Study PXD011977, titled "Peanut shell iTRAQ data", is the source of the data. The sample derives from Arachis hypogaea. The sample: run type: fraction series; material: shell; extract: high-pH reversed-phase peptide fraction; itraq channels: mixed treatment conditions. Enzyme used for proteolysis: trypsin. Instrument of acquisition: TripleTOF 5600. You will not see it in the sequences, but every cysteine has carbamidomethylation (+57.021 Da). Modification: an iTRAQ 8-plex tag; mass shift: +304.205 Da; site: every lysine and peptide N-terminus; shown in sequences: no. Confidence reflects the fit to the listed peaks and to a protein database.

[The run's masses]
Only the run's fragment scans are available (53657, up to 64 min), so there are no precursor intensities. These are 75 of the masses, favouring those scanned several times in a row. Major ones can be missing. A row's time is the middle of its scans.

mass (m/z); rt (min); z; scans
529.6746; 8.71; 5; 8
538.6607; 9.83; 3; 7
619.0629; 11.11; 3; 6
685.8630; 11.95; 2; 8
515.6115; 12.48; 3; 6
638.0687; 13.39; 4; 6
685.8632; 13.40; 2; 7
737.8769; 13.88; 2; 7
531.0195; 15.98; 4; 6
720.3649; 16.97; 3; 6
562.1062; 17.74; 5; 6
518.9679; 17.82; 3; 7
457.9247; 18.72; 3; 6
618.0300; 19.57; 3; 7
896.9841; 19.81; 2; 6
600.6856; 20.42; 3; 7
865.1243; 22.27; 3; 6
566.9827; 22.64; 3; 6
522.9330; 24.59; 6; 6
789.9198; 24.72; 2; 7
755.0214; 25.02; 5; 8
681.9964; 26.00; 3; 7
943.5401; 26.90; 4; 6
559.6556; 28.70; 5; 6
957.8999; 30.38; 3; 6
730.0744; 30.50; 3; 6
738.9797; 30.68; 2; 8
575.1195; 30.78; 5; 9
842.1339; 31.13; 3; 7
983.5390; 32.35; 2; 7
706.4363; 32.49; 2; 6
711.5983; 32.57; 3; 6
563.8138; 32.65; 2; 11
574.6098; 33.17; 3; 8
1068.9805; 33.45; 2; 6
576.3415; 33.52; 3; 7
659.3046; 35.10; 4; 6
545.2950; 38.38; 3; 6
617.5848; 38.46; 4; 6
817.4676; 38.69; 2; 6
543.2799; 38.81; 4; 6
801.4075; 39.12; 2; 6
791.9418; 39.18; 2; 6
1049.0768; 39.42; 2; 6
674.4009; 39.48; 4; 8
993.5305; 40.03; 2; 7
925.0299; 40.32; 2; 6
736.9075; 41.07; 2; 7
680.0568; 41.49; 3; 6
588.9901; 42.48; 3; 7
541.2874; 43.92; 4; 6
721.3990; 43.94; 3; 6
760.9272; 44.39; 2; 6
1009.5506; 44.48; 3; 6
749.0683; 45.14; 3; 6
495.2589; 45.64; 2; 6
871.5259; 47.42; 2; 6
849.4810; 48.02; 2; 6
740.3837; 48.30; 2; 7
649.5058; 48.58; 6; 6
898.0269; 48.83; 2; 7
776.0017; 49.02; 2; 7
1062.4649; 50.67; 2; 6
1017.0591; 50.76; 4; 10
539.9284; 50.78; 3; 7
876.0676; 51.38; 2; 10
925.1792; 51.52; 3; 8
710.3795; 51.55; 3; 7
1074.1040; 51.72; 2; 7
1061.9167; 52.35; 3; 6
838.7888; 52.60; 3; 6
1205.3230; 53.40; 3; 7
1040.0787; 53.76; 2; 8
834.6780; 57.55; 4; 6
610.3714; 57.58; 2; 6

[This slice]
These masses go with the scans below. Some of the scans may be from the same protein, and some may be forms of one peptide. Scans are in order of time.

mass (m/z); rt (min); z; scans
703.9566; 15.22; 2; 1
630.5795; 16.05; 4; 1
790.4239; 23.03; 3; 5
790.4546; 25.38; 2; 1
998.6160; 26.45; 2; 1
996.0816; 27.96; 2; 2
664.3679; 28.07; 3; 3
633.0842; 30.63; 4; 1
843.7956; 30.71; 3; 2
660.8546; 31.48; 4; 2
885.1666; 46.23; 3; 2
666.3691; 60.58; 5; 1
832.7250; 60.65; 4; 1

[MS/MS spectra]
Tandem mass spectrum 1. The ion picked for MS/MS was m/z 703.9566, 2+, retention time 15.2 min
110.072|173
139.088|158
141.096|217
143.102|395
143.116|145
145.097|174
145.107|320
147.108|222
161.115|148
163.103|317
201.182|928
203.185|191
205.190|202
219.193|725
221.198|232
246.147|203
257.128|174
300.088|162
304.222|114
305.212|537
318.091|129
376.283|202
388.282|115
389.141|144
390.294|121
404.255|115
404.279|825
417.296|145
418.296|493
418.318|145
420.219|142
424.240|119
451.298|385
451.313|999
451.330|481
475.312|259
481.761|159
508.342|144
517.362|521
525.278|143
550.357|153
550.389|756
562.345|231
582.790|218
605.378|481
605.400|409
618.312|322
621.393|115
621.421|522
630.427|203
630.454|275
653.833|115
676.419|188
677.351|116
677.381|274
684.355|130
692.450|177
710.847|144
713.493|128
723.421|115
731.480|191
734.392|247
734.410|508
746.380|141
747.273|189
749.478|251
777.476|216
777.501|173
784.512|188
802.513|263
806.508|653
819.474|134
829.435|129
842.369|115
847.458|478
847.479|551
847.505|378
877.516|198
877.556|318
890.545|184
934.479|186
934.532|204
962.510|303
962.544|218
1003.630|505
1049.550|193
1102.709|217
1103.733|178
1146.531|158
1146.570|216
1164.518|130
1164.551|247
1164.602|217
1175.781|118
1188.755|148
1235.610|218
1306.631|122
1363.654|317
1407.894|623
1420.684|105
Potential peptides:
1) VLITAPGK: 0.99
Peak assignments:
451.313  y1 +K
508.342  y2 +G
605.400  y3 +P
676.419  y4 +A
777.476  y5 +T
890.545  y6 +I
1003.630  y7 +L
404.279  b1 +V
517.362  b2 +L
630.454  b3 +I
731.480  b4 +T
713.493  b4-H2O
784.512  b5-H2O
376.283  a1
305.212  cleaved tag

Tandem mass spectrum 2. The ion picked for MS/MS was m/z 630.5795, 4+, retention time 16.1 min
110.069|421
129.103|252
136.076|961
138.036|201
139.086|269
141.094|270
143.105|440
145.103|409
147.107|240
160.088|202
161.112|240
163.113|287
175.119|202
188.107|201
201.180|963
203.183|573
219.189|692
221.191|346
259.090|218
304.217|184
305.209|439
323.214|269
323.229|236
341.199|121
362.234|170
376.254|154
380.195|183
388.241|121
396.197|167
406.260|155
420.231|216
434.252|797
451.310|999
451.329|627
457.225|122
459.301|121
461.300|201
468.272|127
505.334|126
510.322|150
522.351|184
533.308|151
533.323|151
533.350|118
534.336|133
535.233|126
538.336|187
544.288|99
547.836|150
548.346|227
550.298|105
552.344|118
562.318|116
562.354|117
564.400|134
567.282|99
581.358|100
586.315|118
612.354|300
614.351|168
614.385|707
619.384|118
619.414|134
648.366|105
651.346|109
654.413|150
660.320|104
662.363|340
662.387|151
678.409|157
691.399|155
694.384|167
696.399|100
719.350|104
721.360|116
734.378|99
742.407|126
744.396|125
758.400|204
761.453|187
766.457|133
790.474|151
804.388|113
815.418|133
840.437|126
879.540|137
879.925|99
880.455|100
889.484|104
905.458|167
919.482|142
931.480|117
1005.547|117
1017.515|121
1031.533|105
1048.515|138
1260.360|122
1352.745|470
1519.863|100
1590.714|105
Potential peptides:
1) EVEKEEYNEFYK: 0.99
Peak assignments:
451.310  y1 +K
614.385  y2 +Y
761.453  y3 +F
434.252  b1 +E
533.323  b2 +V
662.363  b3 +E
547.836  b4++ +K
612.354  b5++ +E
1352.745  b6 +E
758.400  b7++ +Y
815.418  b8++ +N
406.260  a1
505.334  a2
136.076  Y immonium
305.209  cleaved tag

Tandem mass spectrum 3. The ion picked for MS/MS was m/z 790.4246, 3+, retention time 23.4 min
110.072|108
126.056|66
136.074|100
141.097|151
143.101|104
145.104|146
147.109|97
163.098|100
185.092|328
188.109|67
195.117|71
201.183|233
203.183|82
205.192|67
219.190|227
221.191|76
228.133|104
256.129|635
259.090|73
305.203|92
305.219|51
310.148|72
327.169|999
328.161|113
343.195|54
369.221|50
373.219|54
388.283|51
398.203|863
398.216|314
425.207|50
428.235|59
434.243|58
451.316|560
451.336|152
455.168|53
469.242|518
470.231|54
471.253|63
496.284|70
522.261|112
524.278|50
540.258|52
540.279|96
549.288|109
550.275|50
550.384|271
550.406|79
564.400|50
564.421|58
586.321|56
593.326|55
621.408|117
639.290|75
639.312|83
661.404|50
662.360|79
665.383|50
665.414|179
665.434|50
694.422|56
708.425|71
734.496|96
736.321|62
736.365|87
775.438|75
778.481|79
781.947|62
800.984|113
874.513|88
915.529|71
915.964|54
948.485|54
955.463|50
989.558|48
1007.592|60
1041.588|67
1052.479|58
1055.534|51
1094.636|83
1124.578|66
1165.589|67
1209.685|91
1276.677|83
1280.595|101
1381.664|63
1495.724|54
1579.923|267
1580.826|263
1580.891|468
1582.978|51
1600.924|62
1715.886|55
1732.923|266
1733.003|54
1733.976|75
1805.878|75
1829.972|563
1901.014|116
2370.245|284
Potential peptides:
1) EDIIVN[+0.9840]SHDDSFQIK: 0.50
2) EDIIVNSHDDSFQIK with an M+1 precursor: 0.10
Either deamidation, or the instrument picked a heavier isotope.
Peak assignments (first sequence):
451.316  y1 +K
564.400  y2 +I
1041.588  y6
1495.724  y10
549.288  b2 +ED
662.360  b3 +I
775.438  b4 +I
874.513  b5 +V
989.558  b6 +N[+0.9840]
1805.878  b13
110.072  H immonium

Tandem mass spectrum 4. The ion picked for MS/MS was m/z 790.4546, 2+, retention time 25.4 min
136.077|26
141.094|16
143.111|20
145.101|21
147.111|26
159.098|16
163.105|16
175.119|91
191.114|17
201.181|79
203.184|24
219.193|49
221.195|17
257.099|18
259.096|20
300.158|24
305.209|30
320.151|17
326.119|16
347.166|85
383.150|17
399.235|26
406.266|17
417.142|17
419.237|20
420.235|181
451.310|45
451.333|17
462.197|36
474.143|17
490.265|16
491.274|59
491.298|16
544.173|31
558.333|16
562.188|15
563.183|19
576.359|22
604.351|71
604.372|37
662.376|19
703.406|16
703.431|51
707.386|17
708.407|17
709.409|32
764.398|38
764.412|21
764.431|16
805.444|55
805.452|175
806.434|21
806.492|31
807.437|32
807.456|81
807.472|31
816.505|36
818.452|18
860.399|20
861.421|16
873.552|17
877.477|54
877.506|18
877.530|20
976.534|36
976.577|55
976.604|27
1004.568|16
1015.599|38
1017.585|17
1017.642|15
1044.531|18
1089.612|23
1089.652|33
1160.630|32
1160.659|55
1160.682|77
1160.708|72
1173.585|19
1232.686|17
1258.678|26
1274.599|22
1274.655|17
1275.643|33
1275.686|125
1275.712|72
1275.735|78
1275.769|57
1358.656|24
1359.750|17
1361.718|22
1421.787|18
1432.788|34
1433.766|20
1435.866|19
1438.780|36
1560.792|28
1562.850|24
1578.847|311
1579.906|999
Potential peptides:
1) DAIVLGYQLQR: 0.99
Peak assignments:
175.119  y1 +R
707.386  y5
764.398  y6 +G
877.477  y7 +L
1089.652  y9 +IV
1160.682  y10 +A
420.235  b1 +D
491.274  b2 +A
604.351  b3 +I
703.431  b4 +V
816.505  b5 +L
873.552  b6 +G
399.235  y3-NH3
576.359  a3
1579.906  prec
136.077  Y immonium

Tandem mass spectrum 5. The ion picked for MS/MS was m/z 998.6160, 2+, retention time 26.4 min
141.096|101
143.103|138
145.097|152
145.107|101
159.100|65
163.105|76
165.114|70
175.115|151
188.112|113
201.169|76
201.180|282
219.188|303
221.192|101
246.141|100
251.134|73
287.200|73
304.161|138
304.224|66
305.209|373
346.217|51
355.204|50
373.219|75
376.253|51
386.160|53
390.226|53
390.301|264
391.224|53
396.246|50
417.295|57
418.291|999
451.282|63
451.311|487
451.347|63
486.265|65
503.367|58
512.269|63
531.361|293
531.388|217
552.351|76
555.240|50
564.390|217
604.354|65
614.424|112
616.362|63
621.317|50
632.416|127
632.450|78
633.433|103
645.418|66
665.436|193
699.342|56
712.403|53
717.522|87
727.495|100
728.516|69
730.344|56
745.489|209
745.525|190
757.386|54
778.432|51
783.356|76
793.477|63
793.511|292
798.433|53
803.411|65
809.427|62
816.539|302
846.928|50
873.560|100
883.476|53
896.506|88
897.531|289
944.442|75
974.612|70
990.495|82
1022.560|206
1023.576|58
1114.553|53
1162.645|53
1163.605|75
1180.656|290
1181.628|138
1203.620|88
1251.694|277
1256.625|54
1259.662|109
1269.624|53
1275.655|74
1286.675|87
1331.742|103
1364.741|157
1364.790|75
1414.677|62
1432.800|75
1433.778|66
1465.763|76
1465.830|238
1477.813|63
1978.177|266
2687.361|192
Potential peptides:
1) IITLAGTNDGATLK: 0.99
Peak assignments:
451.311  y1 +K
793.511  y5
1022.560  y7 +ND
1180.656  y9 +GT
1251.694  y10 +A
1364.790  y11 +L
1465.830  y12 +T
418.291  b1 +I
531.388  b2 +I
632.416  b3 +T
745.525  b4 +L
816.539  b5 +A
873.560  b6 +G
974.612  b7 +T
1331.742  b11
1432.800  b12 +T
1162.645  y9-H2O
1163.605  y9-NH3
614.424  b3-H2O
727.495  b4-H2O
390.301  a1
717.522  a4

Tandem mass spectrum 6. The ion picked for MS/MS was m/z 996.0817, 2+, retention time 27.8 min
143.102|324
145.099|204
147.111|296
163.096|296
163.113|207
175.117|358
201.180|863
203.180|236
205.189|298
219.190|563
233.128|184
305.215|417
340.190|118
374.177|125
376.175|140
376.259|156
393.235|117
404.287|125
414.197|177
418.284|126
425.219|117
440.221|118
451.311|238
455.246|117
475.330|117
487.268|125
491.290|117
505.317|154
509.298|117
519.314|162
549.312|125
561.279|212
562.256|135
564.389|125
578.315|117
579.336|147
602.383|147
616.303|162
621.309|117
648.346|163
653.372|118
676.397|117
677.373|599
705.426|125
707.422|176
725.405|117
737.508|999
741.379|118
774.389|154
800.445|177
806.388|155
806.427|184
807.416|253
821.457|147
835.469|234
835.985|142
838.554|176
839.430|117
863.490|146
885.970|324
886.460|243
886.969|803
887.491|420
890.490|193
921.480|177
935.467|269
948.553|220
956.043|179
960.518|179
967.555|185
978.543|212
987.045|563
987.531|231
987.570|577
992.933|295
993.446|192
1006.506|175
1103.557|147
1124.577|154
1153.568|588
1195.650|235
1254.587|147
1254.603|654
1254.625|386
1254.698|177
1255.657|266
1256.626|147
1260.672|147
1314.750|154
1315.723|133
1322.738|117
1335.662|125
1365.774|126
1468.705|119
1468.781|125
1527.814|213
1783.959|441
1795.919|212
Potential peptides:
1) KTFAEEVNAAFR: 0.99
Peak assignments:
175.117  y1 +R
578.315  y5
677.373  y6 +V
806.427  y7 +E
935.467  y8 +E
1006.506  y9 +A
1153.568  y10 +F
1254.603  y11 +T
737.508  b1 +K
838.554  b2 +T
1314.750  b6
707.422  b7++ +V
835.469  b10++ +NAA
561.279  y5-NH3
987.045  prec-H2O++
987.531  prec-NH3++
414.197  int. EVNA
305.215  cleaved tag

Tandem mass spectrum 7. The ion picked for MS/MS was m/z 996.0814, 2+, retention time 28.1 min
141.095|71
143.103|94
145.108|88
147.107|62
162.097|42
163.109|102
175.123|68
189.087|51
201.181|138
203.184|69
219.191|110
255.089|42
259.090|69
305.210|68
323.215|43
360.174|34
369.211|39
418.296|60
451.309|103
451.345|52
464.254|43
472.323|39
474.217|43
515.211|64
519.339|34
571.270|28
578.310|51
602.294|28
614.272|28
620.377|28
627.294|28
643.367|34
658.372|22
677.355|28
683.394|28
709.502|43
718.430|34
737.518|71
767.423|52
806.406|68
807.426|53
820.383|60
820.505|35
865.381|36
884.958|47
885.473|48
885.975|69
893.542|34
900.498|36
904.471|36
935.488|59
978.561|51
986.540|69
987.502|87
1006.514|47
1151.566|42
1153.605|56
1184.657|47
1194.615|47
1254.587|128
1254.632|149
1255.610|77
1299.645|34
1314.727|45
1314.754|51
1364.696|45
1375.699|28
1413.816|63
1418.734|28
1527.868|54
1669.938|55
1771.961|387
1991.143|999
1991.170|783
The same precursor as scan 6 and at about the same time. Shared peaks include that scan's b1, b6, y5 and y9.
Potential peptides:
1) KTFAEEVNAAFR: 0.90
Peak assignments:
464.254  y4
578.310  y5 +N
806.406  y7 +EV
1006.514  y9 +AE
1254.632  y11 +TF
737.518  b1 +K
1314.754  b6
1413.816  b7 +V
1527.868  b8 +N
1669.938  b10 +AA
900.498  b11-NH3++

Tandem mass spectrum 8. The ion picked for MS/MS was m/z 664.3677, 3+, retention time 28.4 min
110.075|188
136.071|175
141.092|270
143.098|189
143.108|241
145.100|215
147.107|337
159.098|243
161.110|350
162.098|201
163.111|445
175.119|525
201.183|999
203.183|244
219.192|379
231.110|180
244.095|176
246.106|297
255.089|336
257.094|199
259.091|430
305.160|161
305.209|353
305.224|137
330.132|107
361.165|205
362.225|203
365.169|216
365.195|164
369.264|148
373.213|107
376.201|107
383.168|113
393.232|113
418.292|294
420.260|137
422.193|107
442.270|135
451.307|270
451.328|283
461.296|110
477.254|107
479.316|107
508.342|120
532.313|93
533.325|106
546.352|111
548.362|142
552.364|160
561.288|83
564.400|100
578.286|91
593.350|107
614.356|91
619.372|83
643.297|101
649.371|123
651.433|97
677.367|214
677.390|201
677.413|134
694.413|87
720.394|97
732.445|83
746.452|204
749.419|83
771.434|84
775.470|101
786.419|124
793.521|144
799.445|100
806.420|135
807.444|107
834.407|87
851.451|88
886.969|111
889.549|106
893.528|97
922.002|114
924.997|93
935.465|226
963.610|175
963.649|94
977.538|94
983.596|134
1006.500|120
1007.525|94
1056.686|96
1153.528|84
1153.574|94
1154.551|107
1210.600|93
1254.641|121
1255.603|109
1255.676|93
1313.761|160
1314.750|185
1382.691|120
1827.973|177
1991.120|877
Same neutral mass as scan 7, at another charge and at about the same time. Shared peaks include scan 7's b6, y7, y9 and y11.
Potential peptides:
1) KTFAEEVNAAFR: 0.90
Peak assignments:
175.119  y1 +R
393.232  y3 +AF
677.367  y6 +VNA
806.420  y7 +E
935.465  y8 +E
1006.500  y9 +A
1153.574  y10 +F
1254.641  y11 +T
369.264  b1++ +K
1056.686  b4 +TFA
593.350  b5++ +E
1314.750  b6 +E
305.160  y2-NH3
376.201  y3-NH3
561.288  y5-NH3
649.371  b6-NH3++
1991.120  prec

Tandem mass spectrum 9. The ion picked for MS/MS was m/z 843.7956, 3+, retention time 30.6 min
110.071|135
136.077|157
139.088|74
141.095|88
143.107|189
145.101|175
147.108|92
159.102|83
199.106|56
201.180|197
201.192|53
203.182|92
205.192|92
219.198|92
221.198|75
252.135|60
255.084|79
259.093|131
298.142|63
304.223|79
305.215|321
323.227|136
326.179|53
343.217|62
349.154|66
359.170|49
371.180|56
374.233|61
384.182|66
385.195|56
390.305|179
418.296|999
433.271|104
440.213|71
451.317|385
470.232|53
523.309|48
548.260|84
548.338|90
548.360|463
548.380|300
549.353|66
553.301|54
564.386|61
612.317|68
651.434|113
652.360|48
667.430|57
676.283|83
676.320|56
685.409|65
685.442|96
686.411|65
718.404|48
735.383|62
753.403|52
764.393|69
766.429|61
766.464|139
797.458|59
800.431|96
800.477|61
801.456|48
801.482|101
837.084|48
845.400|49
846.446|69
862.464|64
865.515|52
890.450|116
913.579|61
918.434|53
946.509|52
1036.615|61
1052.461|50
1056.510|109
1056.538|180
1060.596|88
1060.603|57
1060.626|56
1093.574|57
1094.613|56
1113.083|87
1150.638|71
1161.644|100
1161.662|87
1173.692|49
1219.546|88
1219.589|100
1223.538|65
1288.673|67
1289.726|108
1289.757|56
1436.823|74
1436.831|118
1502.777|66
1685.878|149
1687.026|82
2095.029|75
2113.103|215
Potential peptides:
1) IPTANYEFGATFIDHPK: 0.99
Peak assignments:
451.317  y1 +K
548.380  y2 +P
685.442  y3 +H
343.217  y3++
1060.603  y6 +FID
1161.662  y7 +T
1289.726  y9 +GA
1056.538  y16++
418.296  b1 +I
801.482  b5
1093.574  b7 +YE
2095.029  y16-NH3
390.305  a1
110.071  H immonium
136.077  Y immonium
305.215  cleaved tag

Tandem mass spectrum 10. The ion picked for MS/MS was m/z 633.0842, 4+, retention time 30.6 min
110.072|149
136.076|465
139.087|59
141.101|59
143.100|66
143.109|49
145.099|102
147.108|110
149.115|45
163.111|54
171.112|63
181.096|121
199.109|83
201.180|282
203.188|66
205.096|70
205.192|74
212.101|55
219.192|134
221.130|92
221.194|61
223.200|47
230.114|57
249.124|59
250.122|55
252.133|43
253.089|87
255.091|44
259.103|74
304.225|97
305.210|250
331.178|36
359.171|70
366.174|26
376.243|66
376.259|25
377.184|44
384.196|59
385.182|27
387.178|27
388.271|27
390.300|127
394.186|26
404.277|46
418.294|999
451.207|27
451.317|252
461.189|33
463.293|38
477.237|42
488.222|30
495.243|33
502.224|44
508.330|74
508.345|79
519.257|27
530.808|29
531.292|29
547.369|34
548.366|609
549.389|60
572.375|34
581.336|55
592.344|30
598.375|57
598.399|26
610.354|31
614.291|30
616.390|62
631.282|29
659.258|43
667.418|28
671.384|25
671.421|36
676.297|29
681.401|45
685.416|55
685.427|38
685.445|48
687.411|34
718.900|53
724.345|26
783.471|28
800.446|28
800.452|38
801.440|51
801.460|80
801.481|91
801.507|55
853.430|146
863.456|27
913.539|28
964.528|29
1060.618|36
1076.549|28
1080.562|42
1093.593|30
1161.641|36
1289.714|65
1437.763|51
Same neutral mass as scan 9, at another charge and at about the same time. Shared peaks include scan 9's b5, b7, y1, y2, y3, y6, y7 and y9.
Potential peptides:
1) IPTANYEFGATFIDHPK: 0.99
Peak assignments:
451.317  y1 +K
548.366  y2 +P
685.427  y3 +H
800.452  y4 +D
913.539  y5 +I
1060.618  y6 +F
530.808  y6++
1161.641  y7 +T
581.336  y7++
1289.714  y9 +GA
718.900  y10++ +F
418.294  b1 +I
616.390  b3 +PT
801.481  b5 +AN
964.528  b6 +Y
1093.593  b7 +E
667.418  y3-H2O
598.375  b3-H2O
783.471  b5-H2O
1076.549  b7-NH3
390.300  a1
171.112  int. PT-CO
181.096  int. PT-H2O
199.109  int. PT
205.096  int. FG
212.101  int. GAT-H2O
221.130  int. TF-CO
230.114  int. GAT
249.124  int. TF
366.174  int. IDH
377.184  int. FGAT
477.237  int. TFID
676.297  int. PTANYE
110.072  H immonium
136.076  Y immonium
305.210  cleaved tag

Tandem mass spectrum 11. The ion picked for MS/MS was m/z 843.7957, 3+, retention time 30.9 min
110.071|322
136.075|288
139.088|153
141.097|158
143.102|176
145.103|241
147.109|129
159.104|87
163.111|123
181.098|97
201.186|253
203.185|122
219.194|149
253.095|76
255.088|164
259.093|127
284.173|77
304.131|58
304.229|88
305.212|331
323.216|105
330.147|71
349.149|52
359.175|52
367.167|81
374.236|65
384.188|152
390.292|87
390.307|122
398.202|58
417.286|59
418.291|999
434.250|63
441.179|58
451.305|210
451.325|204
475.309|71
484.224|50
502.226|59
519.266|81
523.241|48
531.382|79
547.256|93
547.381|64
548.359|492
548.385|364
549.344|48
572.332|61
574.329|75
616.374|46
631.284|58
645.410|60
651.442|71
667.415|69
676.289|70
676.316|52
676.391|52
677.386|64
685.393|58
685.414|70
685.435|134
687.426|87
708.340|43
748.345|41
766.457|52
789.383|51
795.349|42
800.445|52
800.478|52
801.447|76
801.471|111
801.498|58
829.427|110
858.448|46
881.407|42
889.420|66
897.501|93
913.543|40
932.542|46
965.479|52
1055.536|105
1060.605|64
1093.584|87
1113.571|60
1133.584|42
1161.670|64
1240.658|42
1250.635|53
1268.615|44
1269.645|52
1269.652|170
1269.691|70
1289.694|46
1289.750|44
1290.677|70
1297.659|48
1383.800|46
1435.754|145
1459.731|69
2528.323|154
The same precursor as scan 9 and at about the same time. Shared peaks include that scan's b1, b5, b7, y1, y3, y6 and y7.
Potential peptides:
1) IPTANYEFGATFIDHPK: 0.99
Peak assignments:
451.325  y1 +K
685.435  y3 +HP
800.445  y4 +D
913.543  y5 +I
1060.605  y6 +F
1161.670  y7 +T
1289.694  y9 +GA
418.291  b1 +I
687.426  b4 +PTA
801.471  b5 +N
1093.584  b7 +YE
1240.658  b8 +F
1297.659  b9 +G
667.415  y3-H2O
572.332  y7-H2O++
390.307  a1
349.149  int. ANY
384.188  int. PTAN
676.289  int. PTANYE
110.071  H immonium
136.075  Y immonium
305.212  cleaved tag

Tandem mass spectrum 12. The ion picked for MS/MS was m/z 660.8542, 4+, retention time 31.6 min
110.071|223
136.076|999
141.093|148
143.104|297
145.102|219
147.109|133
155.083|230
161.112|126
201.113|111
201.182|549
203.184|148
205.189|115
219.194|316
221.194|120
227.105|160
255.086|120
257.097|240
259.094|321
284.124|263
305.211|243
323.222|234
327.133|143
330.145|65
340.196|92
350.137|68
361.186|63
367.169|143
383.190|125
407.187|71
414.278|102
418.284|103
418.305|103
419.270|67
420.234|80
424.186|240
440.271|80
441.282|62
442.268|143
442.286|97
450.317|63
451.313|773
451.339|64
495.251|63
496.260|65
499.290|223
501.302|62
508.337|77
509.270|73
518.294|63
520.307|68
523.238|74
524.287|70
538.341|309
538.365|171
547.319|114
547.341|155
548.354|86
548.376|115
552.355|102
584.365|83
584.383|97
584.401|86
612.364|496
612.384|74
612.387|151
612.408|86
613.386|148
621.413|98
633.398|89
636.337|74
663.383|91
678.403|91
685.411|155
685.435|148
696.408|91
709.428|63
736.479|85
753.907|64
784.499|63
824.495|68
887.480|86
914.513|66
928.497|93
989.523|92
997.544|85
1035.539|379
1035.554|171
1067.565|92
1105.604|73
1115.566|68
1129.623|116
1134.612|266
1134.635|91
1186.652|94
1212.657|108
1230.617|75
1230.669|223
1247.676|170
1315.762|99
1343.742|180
Potential peptides:
1) HGLPPGDGVLYYPGEVFSK: 0.99
Peak assignments:
451.313  y1 +K
538.341  y2 +S
685.411  y3 +F
784.499  y4 +V
1230.669  y8
753.907  y10++ +LY
442.268  b1 +H
499.290  b2 +G
612.384  b3 +L
709.428  b4 +P
1035.554  b8
1134.612  b9 +V
1247.676  b10 +L
1212.657  y8-H2O
509.270  b8-H2O++
414.278  a1
584.383  a3
284.124  int. PGE
383.190  int. PGEV
424.186  int. YYP
110.071  H immonium
136.076  Y immonium
305.211  cleaved tag

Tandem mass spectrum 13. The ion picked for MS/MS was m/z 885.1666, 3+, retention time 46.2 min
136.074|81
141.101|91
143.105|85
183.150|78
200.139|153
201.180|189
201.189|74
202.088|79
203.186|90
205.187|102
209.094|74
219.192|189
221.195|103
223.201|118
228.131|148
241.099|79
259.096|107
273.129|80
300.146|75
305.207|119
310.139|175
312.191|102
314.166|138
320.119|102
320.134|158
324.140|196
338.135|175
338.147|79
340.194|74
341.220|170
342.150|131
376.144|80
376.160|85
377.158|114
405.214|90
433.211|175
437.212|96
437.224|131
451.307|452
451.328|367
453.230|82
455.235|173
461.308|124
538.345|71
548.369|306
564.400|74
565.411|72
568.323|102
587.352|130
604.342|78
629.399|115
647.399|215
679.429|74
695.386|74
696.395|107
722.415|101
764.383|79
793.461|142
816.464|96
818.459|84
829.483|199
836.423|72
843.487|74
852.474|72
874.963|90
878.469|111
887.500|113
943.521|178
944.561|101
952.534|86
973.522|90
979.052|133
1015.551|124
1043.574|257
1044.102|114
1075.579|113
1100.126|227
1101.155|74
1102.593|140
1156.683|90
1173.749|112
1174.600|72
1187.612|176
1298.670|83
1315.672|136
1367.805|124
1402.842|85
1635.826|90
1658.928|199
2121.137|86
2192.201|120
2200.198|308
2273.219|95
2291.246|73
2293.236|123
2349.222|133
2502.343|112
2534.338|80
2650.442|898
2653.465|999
Potential peptides: unidentified

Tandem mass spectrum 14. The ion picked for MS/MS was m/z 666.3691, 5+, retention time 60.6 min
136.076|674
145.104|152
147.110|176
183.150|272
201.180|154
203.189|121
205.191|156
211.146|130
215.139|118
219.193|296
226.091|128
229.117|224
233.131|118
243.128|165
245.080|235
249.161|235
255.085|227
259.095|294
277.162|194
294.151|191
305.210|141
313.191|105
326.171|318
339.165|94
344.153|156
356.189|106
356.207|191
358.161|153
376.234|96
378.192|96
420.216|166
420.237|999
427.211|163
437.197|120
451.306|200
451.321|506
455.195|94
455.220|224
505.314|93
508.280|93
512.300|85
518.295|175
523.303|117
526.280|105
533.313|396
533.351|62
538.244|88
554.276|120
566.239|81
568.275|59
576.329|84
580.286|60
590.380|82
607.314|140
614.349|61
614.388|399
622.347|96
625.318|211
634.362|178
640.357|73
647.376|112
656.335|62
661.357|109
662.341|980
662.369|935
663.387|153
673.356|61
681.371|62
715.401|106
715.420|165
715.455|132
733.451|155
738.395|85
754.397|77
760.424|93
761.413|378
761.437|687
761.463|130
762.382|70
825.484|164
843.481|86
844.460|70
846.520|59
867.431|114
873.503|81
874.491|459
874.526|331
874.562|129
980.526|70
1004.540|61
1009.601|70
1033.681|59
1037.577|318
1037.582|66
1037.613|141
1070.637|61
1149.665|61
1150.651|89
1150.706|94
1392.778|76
Potential peptides:
1) DIEVLYLIEPIDEVAIQNLQTYK: 0.99
Peak assignments:
451.321  y1 +K
614.388  y2 +Y
715.420  y3 +T
843.481  y4 +Q
420.237  b1 +D
662.369  b3 +IE
761.437  b4 +V
874.526  b5 +L
1037.582  b6 +Y
1150.651  b7 +L
1392.778  b9 +IE
825.484  y4-H2O
647.376  y8-H2O++
634.362  a3
846.520  a5
326.171  int. PID
358.161  int. IDE
625.318  int. PIDEVA
136.076  Y immonium
305.210  cleaved tag

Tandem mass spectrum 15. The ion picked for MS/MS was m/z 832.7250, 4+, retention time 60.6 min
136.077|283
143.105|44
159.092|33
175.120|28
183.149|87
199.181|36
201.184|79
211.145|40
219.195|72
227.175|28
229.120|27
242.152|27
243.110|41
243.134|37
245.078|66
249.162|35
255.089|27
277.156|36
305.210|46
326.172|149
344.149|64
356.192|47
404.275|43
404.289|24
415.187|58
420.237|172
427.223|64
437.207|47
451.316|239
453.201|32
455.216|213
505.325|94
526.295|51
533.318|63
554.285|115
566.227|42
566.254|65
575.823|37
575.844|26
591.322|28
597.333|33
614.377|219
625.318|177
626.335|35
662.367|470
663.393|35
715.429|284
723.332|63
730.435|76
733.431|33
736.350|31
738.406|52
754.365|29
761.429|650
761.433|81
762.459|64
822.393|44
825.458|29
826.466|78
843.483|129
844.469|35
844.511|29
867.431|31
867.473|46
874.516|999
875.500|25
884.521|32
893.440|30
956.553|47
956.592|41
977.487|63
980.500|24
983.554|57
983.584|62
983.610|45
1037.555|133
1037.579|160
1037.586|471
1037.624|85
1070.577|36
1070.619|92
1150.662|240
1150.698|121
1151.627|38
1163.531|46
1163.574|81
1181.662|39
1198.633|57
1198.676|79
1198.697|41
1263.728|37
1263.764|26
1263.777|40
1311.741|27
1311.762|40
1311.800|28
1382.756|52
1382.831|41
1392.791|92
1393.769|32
The same neutral mass as scan 14, in a different charge state and at about the same time. Shared peaks include scan 14's b5, b6, b7, b9, y1, y2, y3 and y4.
Potential peptides:
1) DIEVLYLIEPIDEVAIQNLQTYK: 0.99
Peak assignments:
451.316  y1 +K
614.377  y2 +Y
715.429  y3 +T
843.483  y4 +Q
1070.619  y6 +NL
1198.676  y7 +Q
1311.762  y8 +I
420.237  b1 +D
533.318  b2 +I
662.367  b3 +E
761.433  b4 +V
874.516  b5 +L
1037.579  b6 +Y
1150.662  b7 +L
1263.764  b8 +I
1392.791  b9 +E
826.466  y4-NH3
1181.662  y7-NH3
591.322  y7-NH3++
505.325  a2
183.149  int. PI-CO
199.181  int. LI-CO
211.145  int. PI
227.175  int. LI
229.120  int. EV
242.152  int. IQ
243.110  int. QN
243.134  int. IE
245.078  int. DE
277.156  int. LY
326.172  int. PID
356.192  int. IQN
455.216  int. EPID
554.285  int. PIDEV
625.318  int. PIDEVA
136.077  Y immonium
305.210  cleaved tag

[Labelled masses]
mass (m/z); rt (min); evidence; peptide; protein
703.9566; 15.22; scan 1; VLITAPGK; Glyceraldehyde-3-phosphate dehydrogenase (F8UX79)
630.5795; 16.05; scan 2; EVEKEEYNEFYK; Histidine kinase/HSP90-like ATPase domain-containing protein (A0A444Z3X1)
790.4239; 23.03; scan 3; EDIIVN[+0.9840]SHDDSFQIK (uncertain); Allene oxide synthase (A0A445B0S3), if the peptide is right
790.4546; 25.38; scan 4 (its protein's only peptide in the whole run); DAIVLGYQLQR; L-arabinokinase (A0A445CVT7) (rests on one peptide)
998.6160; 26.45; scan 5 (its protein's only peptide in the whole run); IITLAGTNDGATLK; Uncharacterized protein (A0A444WXB8) (rests on one peptide)
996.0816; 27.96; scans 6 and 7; KTFAEEVNAAFR; Glyceraldehyde-3-phosphate dehydrogenase (F8UX79)
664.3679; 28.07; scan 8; KTFAEEVNAAFR; Glyceraldehyde-3-phosphate dehydrogenase (F8UX79)
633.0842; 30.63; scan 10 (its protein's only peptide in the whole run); IPTANYEFGATFIDHPK; Mitochondrial import receptor subunit TOM40-1 (A0A444ZU48) (rests on one peptide)
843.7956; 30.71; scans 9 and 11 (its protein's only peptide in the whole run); IPTANYEFGATFIDHPK; Mitochondrial import receptor subunit TOM40-1 (A0A444ZU48) (rests on one peptide)
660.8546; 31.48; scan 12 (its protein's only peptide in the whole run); HGLPPGDGVLYYPGEVFSK; Uncharacterized protein (A0A445CBU8) (rests on one peptide)
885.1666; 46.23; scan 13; no label; -
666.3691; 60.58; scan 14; DIEVLYLIEPIDEVAIQNLQTYK; Histidine kinase/HSP90-like ATPase domain-containing protein (A0A444Z3X1)
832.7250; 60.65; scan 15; DIEVLYLIEPIDEVAIQNLQTYK; Histidine kinase/HSP90-like ATPase domain-containing protein (A0A444Z3X1)

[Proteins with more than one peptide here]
- Scans 1, 6, 7 and 8: 2 peptides of Glyceraldehyde-3-phosphate dehydrogenase (F8UX79). These scans cover residues 188-195 and 321-332 of its 405 residues.
- Scans 2, 14 and 15: 2 peptides of Histidine kinase/HSP90-like ATPase domain-containing protein (Ahy_B05g076766, A0A444Z3X1). These scans cover residues 355-366 and 571-593 of its 800 residues.